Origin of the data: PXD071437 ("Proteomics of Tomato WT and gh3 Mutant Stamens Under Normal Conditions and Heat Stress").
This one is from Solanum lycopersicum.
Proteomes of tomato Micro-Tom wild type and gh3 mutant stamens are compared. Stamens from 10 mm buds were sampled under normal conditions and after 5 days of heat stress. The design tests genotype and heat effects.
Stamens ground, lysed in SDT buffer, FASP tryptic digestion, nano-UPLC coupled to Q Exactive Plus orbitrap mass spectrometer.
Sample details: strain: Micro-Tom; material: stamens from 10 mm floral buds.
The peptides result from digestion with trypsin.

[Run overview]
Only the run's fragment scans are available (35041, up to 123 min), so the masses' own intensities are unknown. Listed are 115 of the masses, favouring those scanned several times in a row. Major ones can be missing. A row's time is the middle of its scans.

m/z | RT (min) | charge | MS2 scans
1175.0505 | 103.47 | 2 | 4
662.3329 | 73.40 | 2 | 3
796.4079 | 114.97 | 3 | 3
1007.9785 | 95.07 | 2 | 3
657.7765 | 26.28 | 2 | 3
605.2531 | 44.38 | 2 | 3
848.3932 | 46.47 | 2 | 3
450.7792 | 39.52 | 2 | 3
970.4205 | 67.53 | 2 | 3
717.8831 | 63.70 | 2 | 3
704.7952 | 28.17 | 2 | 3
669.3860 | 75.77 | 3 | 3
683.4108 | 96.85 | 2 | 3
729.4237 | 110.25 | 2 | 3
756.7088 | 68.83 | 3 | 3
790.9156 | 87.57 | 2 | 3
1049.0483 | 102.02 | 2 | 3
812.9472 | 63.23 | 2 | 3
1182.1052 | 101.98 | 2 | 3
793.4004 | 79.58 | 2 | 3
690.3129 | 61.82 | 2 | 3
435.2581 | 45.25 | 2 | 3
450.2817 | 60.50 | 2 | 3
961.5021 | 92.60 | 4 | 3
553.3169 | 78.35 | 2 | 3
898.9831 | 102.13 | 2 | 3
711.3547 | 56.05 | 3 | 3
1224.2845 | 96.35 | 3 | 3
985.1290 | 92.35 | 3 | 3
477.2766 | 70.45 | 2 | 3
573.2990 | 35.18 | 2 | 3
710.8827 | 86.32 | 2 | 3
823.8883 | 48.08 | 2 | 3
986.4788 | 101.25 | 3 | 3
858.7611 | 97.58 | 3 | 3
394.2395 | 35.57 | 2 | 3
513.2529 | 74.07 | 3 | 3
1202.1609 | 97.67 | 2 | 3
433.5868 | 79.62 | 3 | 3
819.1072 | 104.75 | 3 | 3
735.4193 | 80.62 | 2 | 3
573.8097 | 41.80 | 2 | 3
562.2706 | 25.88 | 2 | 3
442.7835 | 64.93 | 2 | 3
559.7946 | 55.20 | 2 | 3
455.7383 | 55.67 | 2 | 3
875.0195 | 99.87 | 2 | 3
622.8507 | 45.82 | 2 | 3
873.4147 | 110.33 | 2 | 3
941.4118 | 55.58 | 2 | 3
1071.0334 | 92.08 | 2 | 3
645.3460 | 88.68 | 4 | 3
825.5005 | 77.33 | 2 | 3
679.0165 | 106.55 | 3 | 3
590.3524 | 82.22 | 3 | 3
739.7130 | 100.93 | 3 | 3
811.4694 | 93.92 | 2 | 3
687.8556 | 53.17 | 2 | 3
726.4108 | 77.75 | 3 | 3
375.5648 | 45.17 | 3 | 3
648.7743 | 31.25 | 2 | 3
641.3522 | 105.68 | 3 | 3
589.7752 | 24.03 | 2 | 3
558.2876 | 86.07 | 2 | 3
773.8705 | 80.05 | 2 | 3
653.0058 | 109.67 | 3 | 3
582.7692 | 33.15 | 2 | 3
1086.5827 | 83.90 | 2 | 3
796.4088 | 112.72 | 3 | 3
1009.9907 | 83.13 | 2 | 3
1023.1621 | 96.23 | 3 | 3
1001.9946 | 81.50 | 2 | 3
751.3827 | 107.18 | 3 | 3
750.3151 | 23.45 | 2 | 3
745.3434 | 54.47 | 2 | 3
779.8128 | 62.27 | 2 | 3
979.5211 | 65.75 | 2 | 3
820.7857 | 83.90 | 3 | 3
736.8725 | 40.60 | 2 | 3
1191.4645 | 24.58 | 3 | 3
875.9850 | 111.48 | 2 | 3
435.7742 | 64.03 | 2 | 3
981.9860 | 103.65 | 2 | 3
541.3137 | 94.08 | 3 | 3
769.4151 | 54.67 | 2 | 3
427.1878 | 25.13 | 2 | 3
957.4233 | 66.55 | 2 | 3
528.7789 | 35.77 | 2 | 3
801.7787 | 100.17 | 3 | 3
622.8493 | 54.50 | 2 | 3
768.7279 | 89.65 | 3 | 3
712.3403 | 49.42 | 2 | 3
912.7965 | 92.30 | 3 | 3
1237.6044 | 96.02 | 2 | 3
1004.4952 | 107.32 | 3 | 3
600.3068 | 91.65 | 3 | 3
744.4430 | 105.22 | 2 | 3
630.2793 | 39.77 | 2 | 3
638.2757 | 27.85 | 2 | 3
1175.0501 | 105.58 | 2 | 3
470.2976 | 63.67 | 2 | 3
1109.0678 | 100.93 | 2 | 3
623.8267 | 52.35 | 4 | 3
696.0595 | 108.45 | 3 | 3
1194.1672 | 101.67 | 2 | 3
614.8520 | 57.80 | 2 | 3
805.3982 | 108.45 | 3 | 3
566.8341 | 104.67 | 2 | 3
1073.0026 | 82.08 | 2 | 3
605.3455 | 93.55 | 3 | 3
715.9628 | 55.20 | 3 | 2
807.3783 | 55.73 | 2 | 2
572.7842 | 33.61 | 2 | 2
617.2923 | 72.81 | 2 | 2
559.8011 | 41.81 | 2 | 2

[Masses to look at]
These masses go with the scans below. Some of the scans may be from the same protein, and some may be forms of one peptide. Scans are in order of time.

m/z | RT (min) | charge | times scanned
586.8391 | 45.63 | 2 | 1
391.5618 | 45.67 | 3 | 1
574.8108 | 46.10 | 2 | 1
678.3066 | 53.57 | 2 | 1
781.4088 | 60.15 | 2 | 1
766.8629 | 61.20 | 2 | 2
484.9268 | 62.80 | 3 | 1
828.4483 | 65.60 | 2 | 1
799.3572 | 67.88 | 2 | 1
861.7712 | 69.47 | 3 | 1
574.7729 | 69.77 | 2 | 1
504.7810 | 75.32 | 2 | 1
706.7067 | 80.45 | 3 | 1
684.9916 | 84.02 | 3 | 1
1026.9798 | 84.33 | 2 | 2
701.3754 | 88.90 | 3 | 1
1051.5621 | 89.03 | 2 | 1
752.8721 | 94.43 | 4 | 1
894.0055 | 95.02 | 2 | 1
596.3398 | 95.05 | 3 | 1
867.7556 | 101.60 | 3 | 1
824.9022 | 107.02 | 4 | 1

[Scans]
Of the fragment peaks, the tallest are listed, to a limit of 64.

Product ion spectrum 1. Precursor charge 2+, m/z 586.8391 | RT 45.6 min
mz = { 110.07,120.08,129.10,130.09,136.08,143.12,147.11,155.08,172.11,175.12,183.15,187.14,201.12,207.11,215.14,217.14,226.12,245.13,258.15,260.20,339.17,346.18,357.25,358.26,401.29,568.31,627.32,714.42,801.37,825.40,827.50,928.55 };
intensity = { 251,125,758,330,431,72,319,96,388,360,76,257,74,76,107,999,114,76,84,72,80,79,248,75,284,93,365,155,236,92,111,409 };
Match: MITIDNKPIK
Conf.: 99%
Labelled peaks:
129.10  y1-H2O
130.09  y1-NH3
147.11  y1
217.14  a2
245.13  b2
260.20  y2
346.18  b3
357.25  y3
714.42  y6
827.50  y7
928.55  y8

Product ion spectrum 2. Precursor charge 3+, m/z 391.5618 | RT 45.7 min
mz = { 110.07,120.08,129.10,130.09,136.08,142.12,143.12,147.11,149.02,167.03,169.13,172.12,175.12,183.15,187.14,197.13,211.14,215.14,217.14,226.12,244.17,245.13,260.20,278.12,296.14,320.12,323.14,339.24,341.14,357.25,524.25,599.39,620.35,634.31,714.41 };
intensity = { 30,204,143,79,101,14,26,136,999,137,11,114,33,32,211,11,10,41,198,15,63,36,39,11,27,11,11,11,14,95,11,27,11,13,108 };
Same neutral mass as scan 1, in a different charge state and at about the same time. The peaks in common include that scan's b2, y1, y2, y3 and y6.
Match: MITIDNKPIK
Conf.: 99%
Labelled peaks:
129.10  y1-H2O
130.09  y1-NH3
147.11  y1
217.14  a2
245.13  b2
260.20  y2
339.24  y3-H2O
357.25  y3
599.39  y5
714.41  y6

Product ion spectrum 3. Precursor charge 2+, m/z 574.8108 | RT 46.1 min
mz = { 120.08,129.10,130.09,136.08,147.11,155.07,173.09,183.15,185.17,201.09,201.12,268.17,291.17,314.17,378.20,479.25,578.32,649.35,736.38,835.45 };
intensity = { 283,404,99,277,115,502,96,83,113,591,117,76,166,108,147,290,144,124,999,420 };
Match: EALVSAVTSGSK
Conf.: 99%
Labelled peaks:
129.10  y1-H2O
130.09  y1-NH3
147.11  y1
173.09  a2
201.09  b2
201.12  int. VT
291.17  y3
314.17  b3
378.20  y4
479.25  y5
578.32  y6
649.35  y7
736.38  y8
835.45  y9

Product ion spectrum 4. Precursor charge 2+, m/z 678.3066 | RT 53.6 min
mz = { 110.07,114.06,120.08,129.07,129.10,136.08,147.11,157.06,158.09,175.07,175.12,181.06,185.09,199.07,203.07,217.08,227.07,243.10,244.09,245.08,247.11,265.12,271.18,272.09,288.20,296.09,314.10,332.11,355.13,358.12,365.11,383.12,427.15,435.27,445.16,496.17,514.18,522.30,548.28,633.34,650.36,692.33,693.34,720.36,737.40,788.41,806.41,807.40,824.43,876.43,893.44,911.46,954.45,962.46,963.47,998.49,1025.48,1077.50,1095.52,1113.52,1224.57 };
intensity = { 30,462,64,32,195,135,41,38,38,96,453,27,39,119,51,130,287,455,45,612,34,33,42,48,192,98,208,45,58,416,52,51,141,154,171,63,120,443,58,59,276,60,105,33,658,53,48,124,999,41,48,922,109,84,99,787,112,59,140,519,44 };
Match: (+42.01)-AEDSSSSQSFLR
Conf.: 99%
Labelled peaks:
114.06  b1
120.08  immonium F
157.06  int. SS-H2O
158.09  y1-NH3
175.07  int. SS
175.12  y1
203.07  int. DS
217.08  int. ED-CO
227.07  int. ED-H2O
243.10  b2
245.08  int. ED
271.18  y2-NH3
288.20  y2
314.10  int. EDS-H2O
332.11  int. EDS
358.12  b3
427.15  b4-H2O
435.27  y3
445.16  b4
514.18  b5-H2O
522.30  y4
633.34  y5-NH3
650.36  y5
720.36  y6-NH3
737.40  y6
807.40  y7-NH3
824.43  y7
893.44  y8-H2O
911.46  y8
998.49  y9
1113.52  y10

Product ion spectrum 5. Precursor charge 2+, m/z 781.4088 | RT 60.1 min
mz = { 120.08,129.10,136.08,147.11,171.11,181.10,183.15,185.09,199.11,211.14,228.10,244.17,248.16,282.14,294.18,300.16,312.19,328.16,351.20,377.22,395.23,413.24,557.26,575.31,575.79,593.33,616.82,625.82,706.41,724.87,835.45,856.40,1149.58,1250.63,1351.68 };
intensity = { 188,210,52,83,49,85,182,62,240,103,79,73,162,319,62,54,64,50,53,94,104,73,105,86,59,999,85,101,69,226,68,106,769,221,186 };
Match: unassigned

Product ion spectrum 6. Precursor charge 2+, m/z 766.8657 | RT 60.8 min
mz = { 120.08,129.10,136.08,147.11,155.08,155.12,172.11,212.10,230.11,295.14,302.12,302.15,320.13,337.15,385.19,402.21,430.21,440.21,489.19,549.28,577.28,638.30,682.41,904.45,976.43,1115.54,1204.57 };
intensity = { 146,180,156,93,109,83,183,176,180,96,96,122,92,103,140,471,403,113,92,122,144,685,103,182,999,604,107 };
Match: GATVDIPLDGSNDMK
Conf.: 85%
Labelled peaks:
129.10  y1-H2O
147.11  y1
212.10  b3-H2O
230.11  b3
976.43  y9
1204.57  y11

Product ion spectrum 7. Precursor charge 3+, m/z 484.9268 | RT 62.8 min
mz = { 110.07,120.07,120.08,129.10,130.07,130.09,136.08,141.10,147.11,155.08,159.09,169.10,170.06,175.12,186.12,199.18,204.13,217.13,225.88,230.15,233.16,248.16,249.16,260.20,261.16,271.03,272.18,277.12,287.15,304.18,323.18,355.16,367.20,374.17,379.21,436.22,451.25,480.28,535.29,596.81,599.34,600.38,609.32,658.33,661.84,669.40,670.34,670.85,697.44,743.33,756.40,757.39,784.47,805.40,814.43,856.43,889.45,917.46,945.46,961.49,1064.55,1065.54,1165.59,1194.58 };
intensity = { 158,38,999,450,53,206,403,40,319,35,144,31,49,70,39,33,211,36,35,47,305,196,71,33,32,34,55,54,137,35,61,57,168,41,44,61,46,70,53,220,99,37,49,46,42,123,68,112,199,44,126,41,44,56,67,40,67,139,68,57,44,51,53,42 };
Match: LFFRPEQVGMTK
Conf.: 99%
Labelled peaks:
120.08  immonium F
129.10  y1-H2O
130.09  y1-NH3
147.11  y1
230.15  y2-H2O
233.16  a2
248.16  y2
261.16  b2
355.16  int. PEQ
379.21  y3
436.22  y4
451.25  int. FFR
535.29  y5
596.81  y10²⁺
670.34  y11²⁺
889.45  y8

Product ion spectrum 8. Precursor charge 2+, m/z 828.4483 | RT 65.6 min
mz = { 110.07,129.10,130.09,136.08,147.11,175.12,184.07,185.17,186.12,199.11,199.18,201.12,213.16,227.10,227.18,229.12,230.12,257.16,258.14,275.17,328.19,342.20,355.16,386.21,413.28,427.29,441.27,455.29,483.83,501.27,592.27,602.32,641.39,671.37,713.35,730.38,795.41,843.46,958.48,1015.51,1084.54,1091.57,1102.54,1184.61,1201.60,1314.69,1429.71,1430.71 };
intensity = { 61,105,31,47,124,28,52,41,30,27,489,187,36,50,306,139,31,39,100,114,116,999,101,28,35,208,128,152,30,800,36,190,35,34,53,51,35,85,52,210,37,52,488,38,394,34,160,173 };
Match: IIDIVSGDIQTPEQK
Conf.: 99%
Labelled peaks:
129.10  y1-H2O
130.09  y1-NH3
147.11  y1
185.17  int. IV-CO
199.11  int. TP
199.18  a2
201.12  int. ID-CO
213.16  int. IV
227.10  int. PE
227.18  b2
229.12  int. ID
230.12  int. QT
257.16  y2-H2O
258.14  y2-NH3
275.17  y2
328.19  int. DIV
342.20  b3
355.16  int. PEQ
386.21  y3-H2O
427.29  a4
441.27  int. IDIV
455.29  b4
501.27  y4
602.32  y5
641.39  b6
713.35  y6-NH3
730.38  y6
843.46  y7
958.48  y8
1015.51  y9
1084.54  y10-H2O
1102.54  y10
1201.60  y11
1314.69  y12
1429.71  y13
1430.71  y13 13C

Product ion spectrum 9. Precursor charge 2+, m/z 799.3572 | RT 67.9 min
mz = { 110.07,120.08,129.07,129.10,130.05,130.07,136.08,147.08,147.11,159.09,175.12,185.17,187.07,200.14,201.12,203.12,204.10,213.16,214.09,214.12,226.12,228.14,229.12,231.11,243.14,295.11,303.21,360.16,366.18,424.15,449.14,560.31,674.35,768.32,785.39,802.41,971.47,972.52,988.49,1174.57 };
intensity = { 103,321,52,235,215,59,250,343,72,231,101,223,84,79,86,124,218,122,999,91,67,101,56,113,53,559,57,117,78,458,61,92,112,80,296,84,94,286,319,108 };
Match: FM(+15.99)EWWQNKVEGQ
Conf.: 99%
Labelled peaks:
120.08  immonium F
129.07  y1-H2O
130.05  y1-NH3
147.08  y1
159.09  immonium W
187.07  y2-NH3
201.12  int. VE-CO
204.10  y2
229.12  int. VE
231.11  b2-CH4SO
243.14  int. NK
295.11  b2
360.16  b3-CH4SO
424.15  b3
560.31  y5
674.35  y6
785.39  y7-NH3
802.41  y7
971.47  y8-NH3
988.49  y8
1174.57  y9

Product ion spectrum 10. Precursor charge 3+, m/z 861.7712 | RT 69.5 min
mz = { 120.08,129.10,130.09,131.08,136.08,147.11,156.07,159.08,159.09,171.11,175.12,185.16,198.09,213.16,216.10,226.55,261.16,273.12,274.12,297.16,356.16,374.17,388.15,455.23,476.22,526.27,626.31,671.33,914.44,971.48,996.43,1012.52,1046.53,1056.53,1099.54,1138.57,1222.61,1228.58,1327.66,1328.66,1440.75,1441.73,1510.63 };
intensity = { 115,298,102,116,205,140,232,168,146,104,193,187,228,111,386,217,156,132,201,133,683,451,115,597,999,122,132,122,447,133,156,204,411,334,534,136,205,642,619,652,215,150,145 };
Match: SANTVAVISDGQIVESGTHDDLLNK
Conf.: 90%
Labelled peaks:
129.10  y1-H2O
130.09  y1-NH3
131.08  y2²⁺
147.11  y1
159.08  b2
171.11  int. VA
185.16  int. VI-CO
198.09  int. NT-H2O
213.16  int. VI
216.10  int. NT
261.16  y2
273.12  b3
356.16  b4-H2O
374.17  b4
388.15  int. SDGQ
455.23  b5-H2O
526.27  b6-H2O
626.31  b7-NH3
914.44  y17²⁺
1012.52  y9
1099.54  y10
1228.58  y11
1327.66  y12
1328.66  y12 13C
1440.75  y13

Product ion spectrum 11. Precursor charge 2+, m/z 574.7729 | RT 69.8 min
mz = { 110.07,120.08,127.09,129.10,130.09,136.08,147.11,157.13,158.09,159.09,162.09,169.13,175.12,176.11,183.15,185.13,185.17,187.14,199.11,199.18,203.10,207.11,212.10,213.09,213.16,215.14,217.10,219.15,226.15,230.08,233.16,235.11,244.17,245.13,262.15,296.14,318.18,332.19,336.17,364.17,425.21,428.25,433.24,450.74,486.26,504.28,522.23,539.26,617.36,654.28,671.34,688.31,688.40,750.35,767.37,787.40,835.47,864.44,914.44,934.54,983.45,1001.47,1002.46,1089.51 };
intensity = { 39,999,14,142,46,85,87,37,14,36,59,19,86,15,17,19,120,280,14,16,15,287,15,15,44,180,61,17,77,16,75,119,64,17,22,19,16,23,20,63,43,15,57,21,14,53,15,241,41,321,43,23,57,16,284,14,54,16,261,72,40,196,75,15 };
Match: FSFLDNYSR
Conf.: 99%
Labelled peaks:
120.08  immonium F
136.08  immonium Y
158.09  y1-NH3
175.12  y1
207.11  a2
217.10  b2-H2O
230.08  int. DN
235.11  b2
245.13  y2-NH3
262.15  y2
364.17  b3-H2O
425.21  y3
522.23  y4-NH3
539.26  y4
654.28  y5
750.35  y6-NH3
767.37  y6
914.44  y7
983.45  y8-H2O
1001.47  y8

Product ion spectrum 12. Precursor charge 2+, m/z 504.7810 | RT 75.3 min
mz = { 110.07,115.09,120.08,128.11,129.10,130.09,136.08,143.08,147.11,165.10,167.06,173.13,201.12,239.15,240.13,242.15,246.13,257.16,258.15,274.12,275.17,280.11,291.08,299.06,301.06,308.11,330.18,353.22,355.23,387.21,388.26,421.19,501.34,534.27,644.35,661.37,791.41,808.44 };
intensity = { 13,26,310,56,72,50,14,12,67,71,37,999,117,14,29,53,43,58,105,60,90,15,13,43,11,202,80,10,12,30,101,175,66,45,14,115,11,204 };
Match: SIFC(+57.02)ILQK
Conf.: 99%
Labelled peaks:
120.08  immonium F
129.10  y1-H2O
130.09  y1-NH3
147.11  y1
173.13  a2
201.12  b2
242.15  int. LQ
246.13  int. C(+57.02)I-CO
257.16  y2-H2O
258.15  y2-NH3
274.12  int. C(+57.02)I
275.17  y2
280.11  int. FC(+57.02)-CO
308.11  int. FC(+57.02)
330.18  b3-H2O
355.23  int. ILQ
387.21  int. C(+57.02)IL
388.26  y3
421.19  int. IFC(+57.02)
501.34  y4
534.27  int. IFC(+57.02)I
644.35  y5-NH3
661.37  y5
791.41  y6-NH3
808.44  y6

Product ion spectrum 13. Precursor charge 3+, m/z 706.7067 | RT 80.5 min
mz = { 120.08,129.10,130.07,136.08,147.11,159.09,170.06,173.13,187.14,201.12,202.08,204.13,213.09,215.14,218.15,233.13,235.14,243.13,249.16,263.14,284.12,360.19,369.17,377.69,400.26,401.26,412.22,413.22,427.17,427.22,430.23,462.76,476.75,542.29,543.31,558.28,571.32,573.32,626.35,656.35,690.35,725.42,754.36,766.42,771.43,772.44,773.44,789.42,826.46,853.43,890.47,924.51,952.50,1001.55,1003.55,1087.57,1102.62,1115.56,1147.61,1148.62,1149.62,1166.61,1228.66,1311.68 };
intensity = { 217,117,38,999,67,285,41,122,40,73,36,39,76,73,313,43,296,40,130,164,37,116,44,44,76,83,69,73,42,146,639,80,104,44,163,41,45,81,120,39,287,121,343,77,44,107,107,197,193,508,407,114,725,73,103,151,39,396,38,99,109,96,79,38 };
Match: WAQRPDVVYLTVM(+15.99)LPDAK
Conf.: 99%
Labelled peaks:
129.10  y1-H2O
136.08  immonium Y
147.11  y1
159.09  immonium W
187.14  int. LT-CO
201.12  y2-NH3
213.09  int. PD
215.14  int. LT
218.15  y2
235.14  int. VY-CO
263.14  int. VY
284.12  int. PDA
360.19  int. VM(+15.99)L
369.17  b6-NH3²⁺
377.69  b6²⁺
412.22  y4-H2O
427.22  b7²⁺
430.23  y4
476.75  b8²⁺
542.29  b4
543.31  y5
558.28  b9²⁺
626.35  y6-CH4SO
656.35  b11-H2O²⁺
690.35  y6
725.42  y7-CH4SO
754.36  b6
789.42  y7
826.46  y8-CH4SO
853.43  b7
890.47  y8
924.51  a8
952.50  b8
1003.55  y9
1087.57  a9
1102.62  y10-CH4SO
1115.56  b9
1166.61  y10
1228.66  b10
1311.68  b11-H2O

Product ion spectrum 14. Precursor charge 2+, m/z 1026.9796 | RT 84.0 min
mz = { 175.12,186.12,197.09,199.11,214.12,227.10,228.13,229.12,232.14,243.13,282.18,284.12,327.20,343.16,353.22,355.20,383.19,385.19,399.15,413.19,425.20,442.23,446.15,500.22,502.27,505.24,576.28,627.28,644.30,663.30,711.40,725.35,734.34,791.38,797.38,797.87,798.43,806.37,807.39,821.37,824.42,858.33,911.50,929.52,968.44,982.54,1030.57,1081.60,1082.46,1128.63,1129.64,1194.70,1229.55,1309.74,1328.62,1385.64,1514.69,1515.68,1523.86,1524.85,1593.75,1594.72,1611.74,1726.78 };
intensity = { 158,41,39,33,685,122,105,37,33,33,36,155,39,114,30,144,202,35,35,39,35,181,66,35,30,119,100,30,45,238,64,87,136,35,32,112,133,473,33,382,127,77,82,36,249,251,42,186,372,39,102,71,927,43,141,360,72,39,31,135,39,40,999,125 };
Match: VNLDPEGVFNFSASAGTGDR
Conf.: 90%
Labelled peaks:
175.12  y1
186.12  a2
197.09  b2-NH3
199.11  int. PE-CO
214.12  b2
227.10  int. PE
228.13  int. NL
229.12  int. LD
284.12  int. PEG
327.20  b3
343.16  int. NLD
383.19  int. PEGV
399.15  int. DPEG
425.20  b4-NH3
442.23  b4
505.24  y5
576.28  y6
644.30  int. PEGVFN
663.30  y7
725.35  b7
734.34  y8
806.37  y16²⁺
807.39  b8-NH3
821.37  y9
824.42  b8
968.44  y10
1229.55  y12
1328.62  y13
1385.64  y14
1514.69  y15
1594.72  y16-NH3
1611.74  y16
1726.78  y17

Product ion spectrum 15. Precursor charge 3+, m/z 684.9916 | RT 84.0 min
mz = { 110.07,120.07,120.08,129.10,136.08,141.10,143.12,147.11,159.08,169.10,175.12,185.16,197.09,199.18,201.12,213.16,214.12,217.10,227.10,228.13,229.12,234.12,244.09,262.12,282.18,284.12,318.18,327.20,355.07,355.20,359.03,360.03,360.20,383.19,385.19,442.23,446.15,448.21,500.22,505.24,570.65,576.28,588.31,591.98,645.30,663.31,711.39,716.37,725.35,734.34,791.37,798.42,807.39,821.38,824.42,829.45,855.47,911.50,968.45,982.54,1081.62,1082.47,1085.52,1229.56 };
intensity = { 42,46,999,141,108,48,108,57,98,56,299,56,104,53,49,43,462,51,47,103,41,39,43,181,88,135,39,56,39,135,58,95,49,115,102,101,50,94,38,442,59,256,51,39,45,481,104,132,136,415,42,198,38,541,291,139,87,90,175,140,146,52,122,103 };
The same neutral mass as scan 14, in a different charge state and at about the same time. The peaks in common include scan 14's y1, y5, y6, y7, y8, y9, y10 and y12.
Match: VNLDPEGVFNFSASAGTGDR
Conf.: 99%
Labelled peaks:
120.08  immonium F
159.08  int. SA
175.12  y1
197.09  b2-NH3
201.12  int. LD-CO
214.12  b2
227.10  int. PE
228.13  int. NL
229.12  int. LD
234.12  int. FN-CO
262.12  int. FN
284.12  int. PEG
327.20  b3
383.19  int. PEGV
442.23  b4
448.21  y4
505.24  y5
576.28  y6
645.30  y7-H2O
663.31  y7
725.35  b7
734.34  y8
807.39  b8-NH3
821.38  y9
824.42  b8
968.45  y10
1085.52  b10
1229.56  y12

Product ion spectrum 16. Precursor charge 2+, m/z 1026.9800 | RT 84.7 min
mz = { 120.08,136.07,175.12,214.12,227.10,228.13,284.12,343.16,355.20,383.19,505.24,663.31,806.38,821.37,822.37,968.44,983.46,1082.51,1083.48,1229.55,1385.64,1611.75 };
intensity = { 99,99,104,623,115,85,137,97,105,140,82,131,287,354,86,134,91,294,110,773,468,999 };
The same precursor as scan 14. Recurring here: scan 14's y5, y7, y9, y10, y12, y14, y16 and y16²⁺.
Match: VNLDPEGVFNFSASAGTGDR
Conf.: 90%
Labelled peaks:
120.08  immonium F
175.12  y1
214.12  b2
227.10  int. PE
228.13  int. NL
284.12  int. PEG
343.16  int. NLD
383.19  int. PEGV
505.24  y5
663.31  y7
806.38  y16²⁺
821.37  y9
968.44  y10
1229.55  y12
1385.64  y14
1611.75  y16

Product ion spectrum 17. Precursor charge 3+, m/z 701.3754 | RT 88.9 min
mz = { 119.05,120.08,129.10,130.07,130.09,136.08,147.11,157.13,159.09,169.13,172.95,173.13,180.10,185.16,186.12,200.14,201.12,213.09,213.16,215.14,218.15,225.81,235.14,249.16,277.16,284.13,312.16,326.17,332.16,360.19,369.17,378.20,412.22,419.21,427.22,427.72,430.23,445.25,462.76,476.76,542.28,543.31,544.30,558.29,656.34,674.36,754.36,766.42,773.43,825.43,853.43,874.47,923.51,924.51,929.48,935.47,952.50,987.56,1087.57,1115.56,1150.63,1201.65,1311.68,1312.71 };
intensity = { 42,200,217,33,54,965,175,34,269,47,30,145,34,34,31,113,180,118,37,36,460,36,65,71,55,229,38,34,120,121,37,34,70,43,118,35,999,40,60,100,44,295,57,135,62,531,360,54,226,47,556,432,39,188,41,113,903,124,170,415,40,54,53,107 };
Compared with scan 13, the neutral mass is about 15.99 Da lighter. The peaks in common include scan 13's b8, b8²⁺, b9, b9²⁺, y1, y2, y4 and y5. Moved by the same mass: that scan's y6 to 674.36, y7 to 773.43, y8 to 874.47, y9 to 987.56, y10 to 1150.63.
Match: WAQRPDVVYLTVMLPDAK
Conf.: 99%
Labelled peaks:
129.10  y1-H2O
130.09  y1-NH3
136.08  immonium Y
147.11  y1
159.09  immonium W
200.14  y2-H2O
201.12  y2-NH3
213.09  int. PD
215.14  int. LT
218.15  y2
249.16  int. YL-CO
277.16  int. YL
284.13  int. PDA
312.16  int. PDV
326.17  int. LPD
332.16  int. TVM
369.17  b6-NH3²⁺
378.20  y7-H2O²⁺
412.22  y4-H2O
427.22  b7²⁺
430.23  y4
445.25  int. LTVM
476.76  b8²⁺
542.28  b4
543.31  y5
558.29  b9²⁺
656.34  y6-H2O
674.36  y6
754.36  b6
773.43  y7
853.43  b7
874.47  y8
924.51  a8
935.47  b8-NH3
952.50  b8
987.56  y9
1087.57  a9
1115.56  b9
1150.63  y10
1311.68  b11-H2O

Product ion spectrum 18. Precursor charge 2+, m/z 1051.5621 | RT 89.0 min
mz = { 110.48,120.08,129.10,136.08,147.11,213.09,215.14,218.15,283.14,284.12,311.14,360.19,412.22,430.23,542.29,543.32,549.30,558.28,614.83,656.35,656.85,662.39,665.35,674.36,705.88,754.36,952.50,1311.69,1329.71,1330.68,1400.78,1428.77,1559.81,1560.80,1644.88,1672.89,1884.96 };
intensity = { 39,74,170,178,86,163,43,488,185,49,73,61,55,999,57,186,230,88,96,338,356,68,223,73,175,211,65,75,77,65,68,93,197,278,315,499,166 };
The same neutral mass as scan 17, in a different charge state and at about the same time. The peaks in common include that scan's b6, b8, b9²⁺, y1, y2, y4, y5 and y6.
Match: WAQRPDVVYLTVMLPDAK
Conf.: 99%
Labelled peaks:
129.10  y1-H2O
136.08  immonium Y
147.11  y1
213.09  int. PD
215.14  int. LT
218.15  y2
284.12  int. PDA
412.22  y4-H2O
430.23  y4
542.29  b4
543.32  y5
558.28  b9²⁺
614.83  b10²⁺
656.35  y6-H2O
656.85  b11-NH3²⁺
665.35  b11²⁺
674.36  y6
705.88  b12-H2O²⁺
754.36  b6
952.50  b8
1311.69  b11-H2O
1329.71  b11
1428.77  b12
1559.81  b13
1560.80  b13 13C
1644.88  a14
1672.89  b14
1884.96  b16

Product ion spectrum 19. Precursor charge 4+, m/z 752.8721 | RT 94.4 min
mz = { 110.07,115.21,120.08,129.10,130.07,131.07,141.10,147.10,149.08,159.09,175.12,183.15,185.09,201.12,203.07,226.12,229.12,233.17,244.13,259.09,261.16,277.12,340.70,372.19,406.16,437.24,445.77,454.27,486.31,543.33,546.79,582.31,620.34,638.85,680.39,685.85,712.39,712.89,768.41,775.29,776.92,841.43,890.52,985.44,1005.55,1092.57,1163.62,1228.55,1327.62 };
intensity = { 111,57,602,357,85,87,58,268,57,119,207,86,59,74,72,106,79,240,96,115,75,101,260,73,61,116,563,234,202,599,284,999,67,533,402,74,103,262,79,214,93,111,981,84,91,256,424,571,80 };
Match: DKPLPSWSDSDVEEFIASDPLHGPTLR
Conf.: 98%
Labelled peaks:
110.07  immonium H
120.08  immonium F
159.09  immonium W
175.12  y1
185.09  int. PS
201.12  int. VE-CO
203.07  int. SD
226.12  b2-H2O
229.12  int. VE
233.17  int. FI-CO
244.13  b2
259.09  int. EE
261.16  int. FI
277.12  int. EF
340.70  y6²⁺
406.16  int. EEF
437.24  b4-NH3
445.77  y8²⁺
454.27  b4
486.31  y4
543.33  y5
546.79  y10²⁺
582.31  y11²⁺
620.34  b6-H2O
638.85  y12²⁺
680.39  y6
712.39  y13²⁺
776.92  y14²⁺
841.43  y15²⁺
890.52  y8
1005.55  y9
1092.57  y10
1163.62  y11
1228.55  b11
1327.62  b12

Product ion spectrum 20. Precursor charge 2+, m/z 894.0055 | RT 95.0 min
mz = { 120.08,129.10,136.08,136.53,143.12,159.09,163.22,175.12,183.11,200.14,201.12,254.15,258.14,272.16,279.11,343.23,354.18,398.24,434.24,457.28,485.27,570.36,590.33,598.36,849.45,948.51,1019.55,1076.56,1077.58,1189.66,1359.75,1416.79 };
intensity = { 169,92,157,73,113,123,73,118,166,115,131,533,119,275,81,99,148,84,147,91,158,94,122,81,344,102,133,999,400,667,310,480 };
Match: ISAVGGIIGAVSTAGVTWK
Conf.: 99%
Labelled peaks:
129.10  y1-H2O
159.09  immonium W
183.11  b2-H2O
201.12  b2
254.15  b3-H2O
258.14  int. SAV
272.16  b3
434.24  y3
457.28  a6
485.27  b6
570.36  a7
590.33  y5
598.36  b7
849.45  y8
948.51  y9
1019.55  y10
1076.56  y11
1189.66  y12
1359.75  y14
1416.79  y15

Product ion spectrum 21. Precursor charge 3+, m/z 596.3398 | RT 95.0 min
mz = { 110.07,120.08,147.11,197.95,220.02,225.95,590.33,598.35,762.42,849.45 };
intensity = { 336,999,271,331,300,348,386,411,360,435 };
Same neutral mass as scan 20, in a different charge state and at about the same time. The peaks in common include that scan's b7, y5 and y8.
Match: ISAVGGIIGAVSTAGVTWK
Conf.: 90%
Labelled peaks:
147.11  y1
590.33  y5
598.35  b7
762.42  y7
849.45  y8

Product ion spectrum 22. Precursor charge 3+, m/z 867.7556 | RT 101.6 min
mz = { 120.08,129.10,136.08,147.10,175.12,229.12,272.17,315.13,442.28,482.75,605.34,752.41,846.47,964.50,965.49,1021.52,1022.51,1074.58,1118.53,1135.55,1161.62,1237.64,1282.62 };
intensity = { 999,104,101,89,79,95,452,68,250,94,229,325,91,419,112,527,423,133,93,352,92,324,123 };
Match: ENALDKLEAFTSFNGPDFYGLPR
Conf.: 90%
Labelled peaks:
120.08  immonium F
136.08  immonium Y
175.12  y1
229.12  int. LD
272.17  y2
315.13  b3
442.28  y4
482.75  y8²⁺
605.34  y5
752.41  y6
964.50  y8
1021.52  y9
1118.53  y10-NH3
1135.55  y10
1282.62  y11

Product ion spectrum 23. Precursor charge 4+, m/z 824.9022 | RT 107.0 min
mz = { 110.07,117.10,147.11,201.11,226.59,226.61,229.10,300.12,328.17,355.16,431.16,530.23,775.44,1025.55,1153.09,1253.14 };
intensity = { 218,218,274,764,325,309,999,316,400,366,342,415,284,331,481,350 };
Match: not identified

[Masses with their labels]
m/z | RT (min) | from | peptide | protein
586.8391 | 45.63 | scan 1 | MITIDNKPIK | Uncharacterized protein (A0A3Q7IA56)
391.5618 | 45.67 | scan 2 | MITIDNKPIK | Uncharacterized protein (A0A3Q7IA56)
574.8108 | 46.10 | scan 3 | EALVSAVTSGSK | Dihydroorotase, mitochondrial (A0A3Q7F385)
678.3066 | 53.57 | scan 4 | (+42.01)-AEDSSSSQSFLR | Succinate dehydrogenase subunit 6, mitochondrial (A0A3Q7HVT7)
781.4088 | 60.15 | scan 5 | unknown | -
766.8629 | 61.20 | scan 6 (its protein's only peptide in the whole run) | GATVDIPLDGSNDMK | Secretory carrier-associated membrane protein (A0A3Q7HCP6) (rests on one peptide)
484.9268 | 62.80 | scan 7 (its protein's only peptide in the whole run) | LFFRPEQVGMTK | Ubiquitin-like modifier-activating enzyme 5 (A0A3Q7GE23) (rests on one peptide)
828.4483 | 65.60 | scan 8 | IIDIVSGDIQTPEQK | ABCB21
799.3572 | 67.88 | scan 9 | FM(+15.99)EWWQNKVEGQ | Succinate dehydrogenase subunit 6, mitochondrial (A0A3Q7HVT7)
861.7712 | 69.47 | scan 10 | SANTVAVISDGQIVESGTHDDLLNK | ABCB21
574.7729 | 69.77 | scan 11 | FSFLDNYSR | Succinate dehydrogenase subunit 6, mitochondrial (A0A3Q7HVT7)
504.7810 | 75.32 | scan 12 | SIFC(+57.02)ILQK | Co-chaperone protein p23 (A0A3Q7I5R6)
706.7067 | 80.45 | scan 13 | WAQRPDVVYLTVM(+15.99)LPDAK | Co-chaperone protein p23 (A0A3Q7I5R6)
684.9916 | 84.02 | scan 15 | VNLDPEGVFNFSASAGTGDR | Co-chaperone protein p23 (A0A3Q7I5R6)
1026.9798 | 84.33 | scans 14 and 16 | VNLDPEGVFNFSASAGTGDR | Co-chaperone protein p23 (A0A3Q7I5R6)
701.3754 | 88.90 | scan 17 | WAQRPDVVYLTVMLPDAK | Co-chaperone protein p23 (A0A3Q7I5R6)
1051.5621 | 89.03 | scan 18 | WAQRPDVVYLTVMLPDAK | Co-chaperone protein p23 (A0A3Q7I5R6)
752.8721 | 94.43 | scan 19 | DKPLPSWSDSDVEEFIASDPLHGPTLR | Succinate dehydrogenase subunit 6, mitochondrial (A0A3Q7HVT7)
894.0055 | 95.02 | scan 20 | ISAVGGIIGAVSTAGVTWK | Succinate dehydrogenase subunit 6, mitochondrial (A0A3Q7HVT7)
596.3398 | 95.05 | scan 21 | ISAVGGIIGAVSTAGVTWK | Succinate dehydrogenase subunit 6, mitochondrial (A0A3Q7HVT7)
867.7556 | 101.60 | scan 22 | ENALDKLEAFTSFNGPDFYGLPR | Dihydroorotase, mitochondrial (A0A3Q7F385)
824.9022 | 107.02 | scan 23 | unknown | -

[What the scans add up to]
- Scans 3 and 22: 2 peptides of Dihydroorotase, mitochondrial (LOC101249602, A0A3Q7F385). These scans cover residues 274-285 and 327-349 of its 390 residues.
- Scans 4, 9, 11, 19, 20 and 21: 5 peptides of Succinate dehydrogenase subunit 6, mitochondrial (LOC101262925, A0A3Q7HVT7). These scans cover residues 2-13, 27-35, 40-66, 74-92 and 137-148 of its 148 residues.
- Scans 8 and 10: 2 peptides of ABC transporter B family member 21 (ABCB21, A0A3Q7FSS8). These scans cover residues 91-105 and 595-619 of its 638 residues.
- Scans 12, 13, 14, 15, 16, 17 and 18: 3 peptides of Co-chaperone protein p23 (A0A3Q7I5R6). These scans cover residues 9-26, 30-49 and 74-81 of its 225 residues.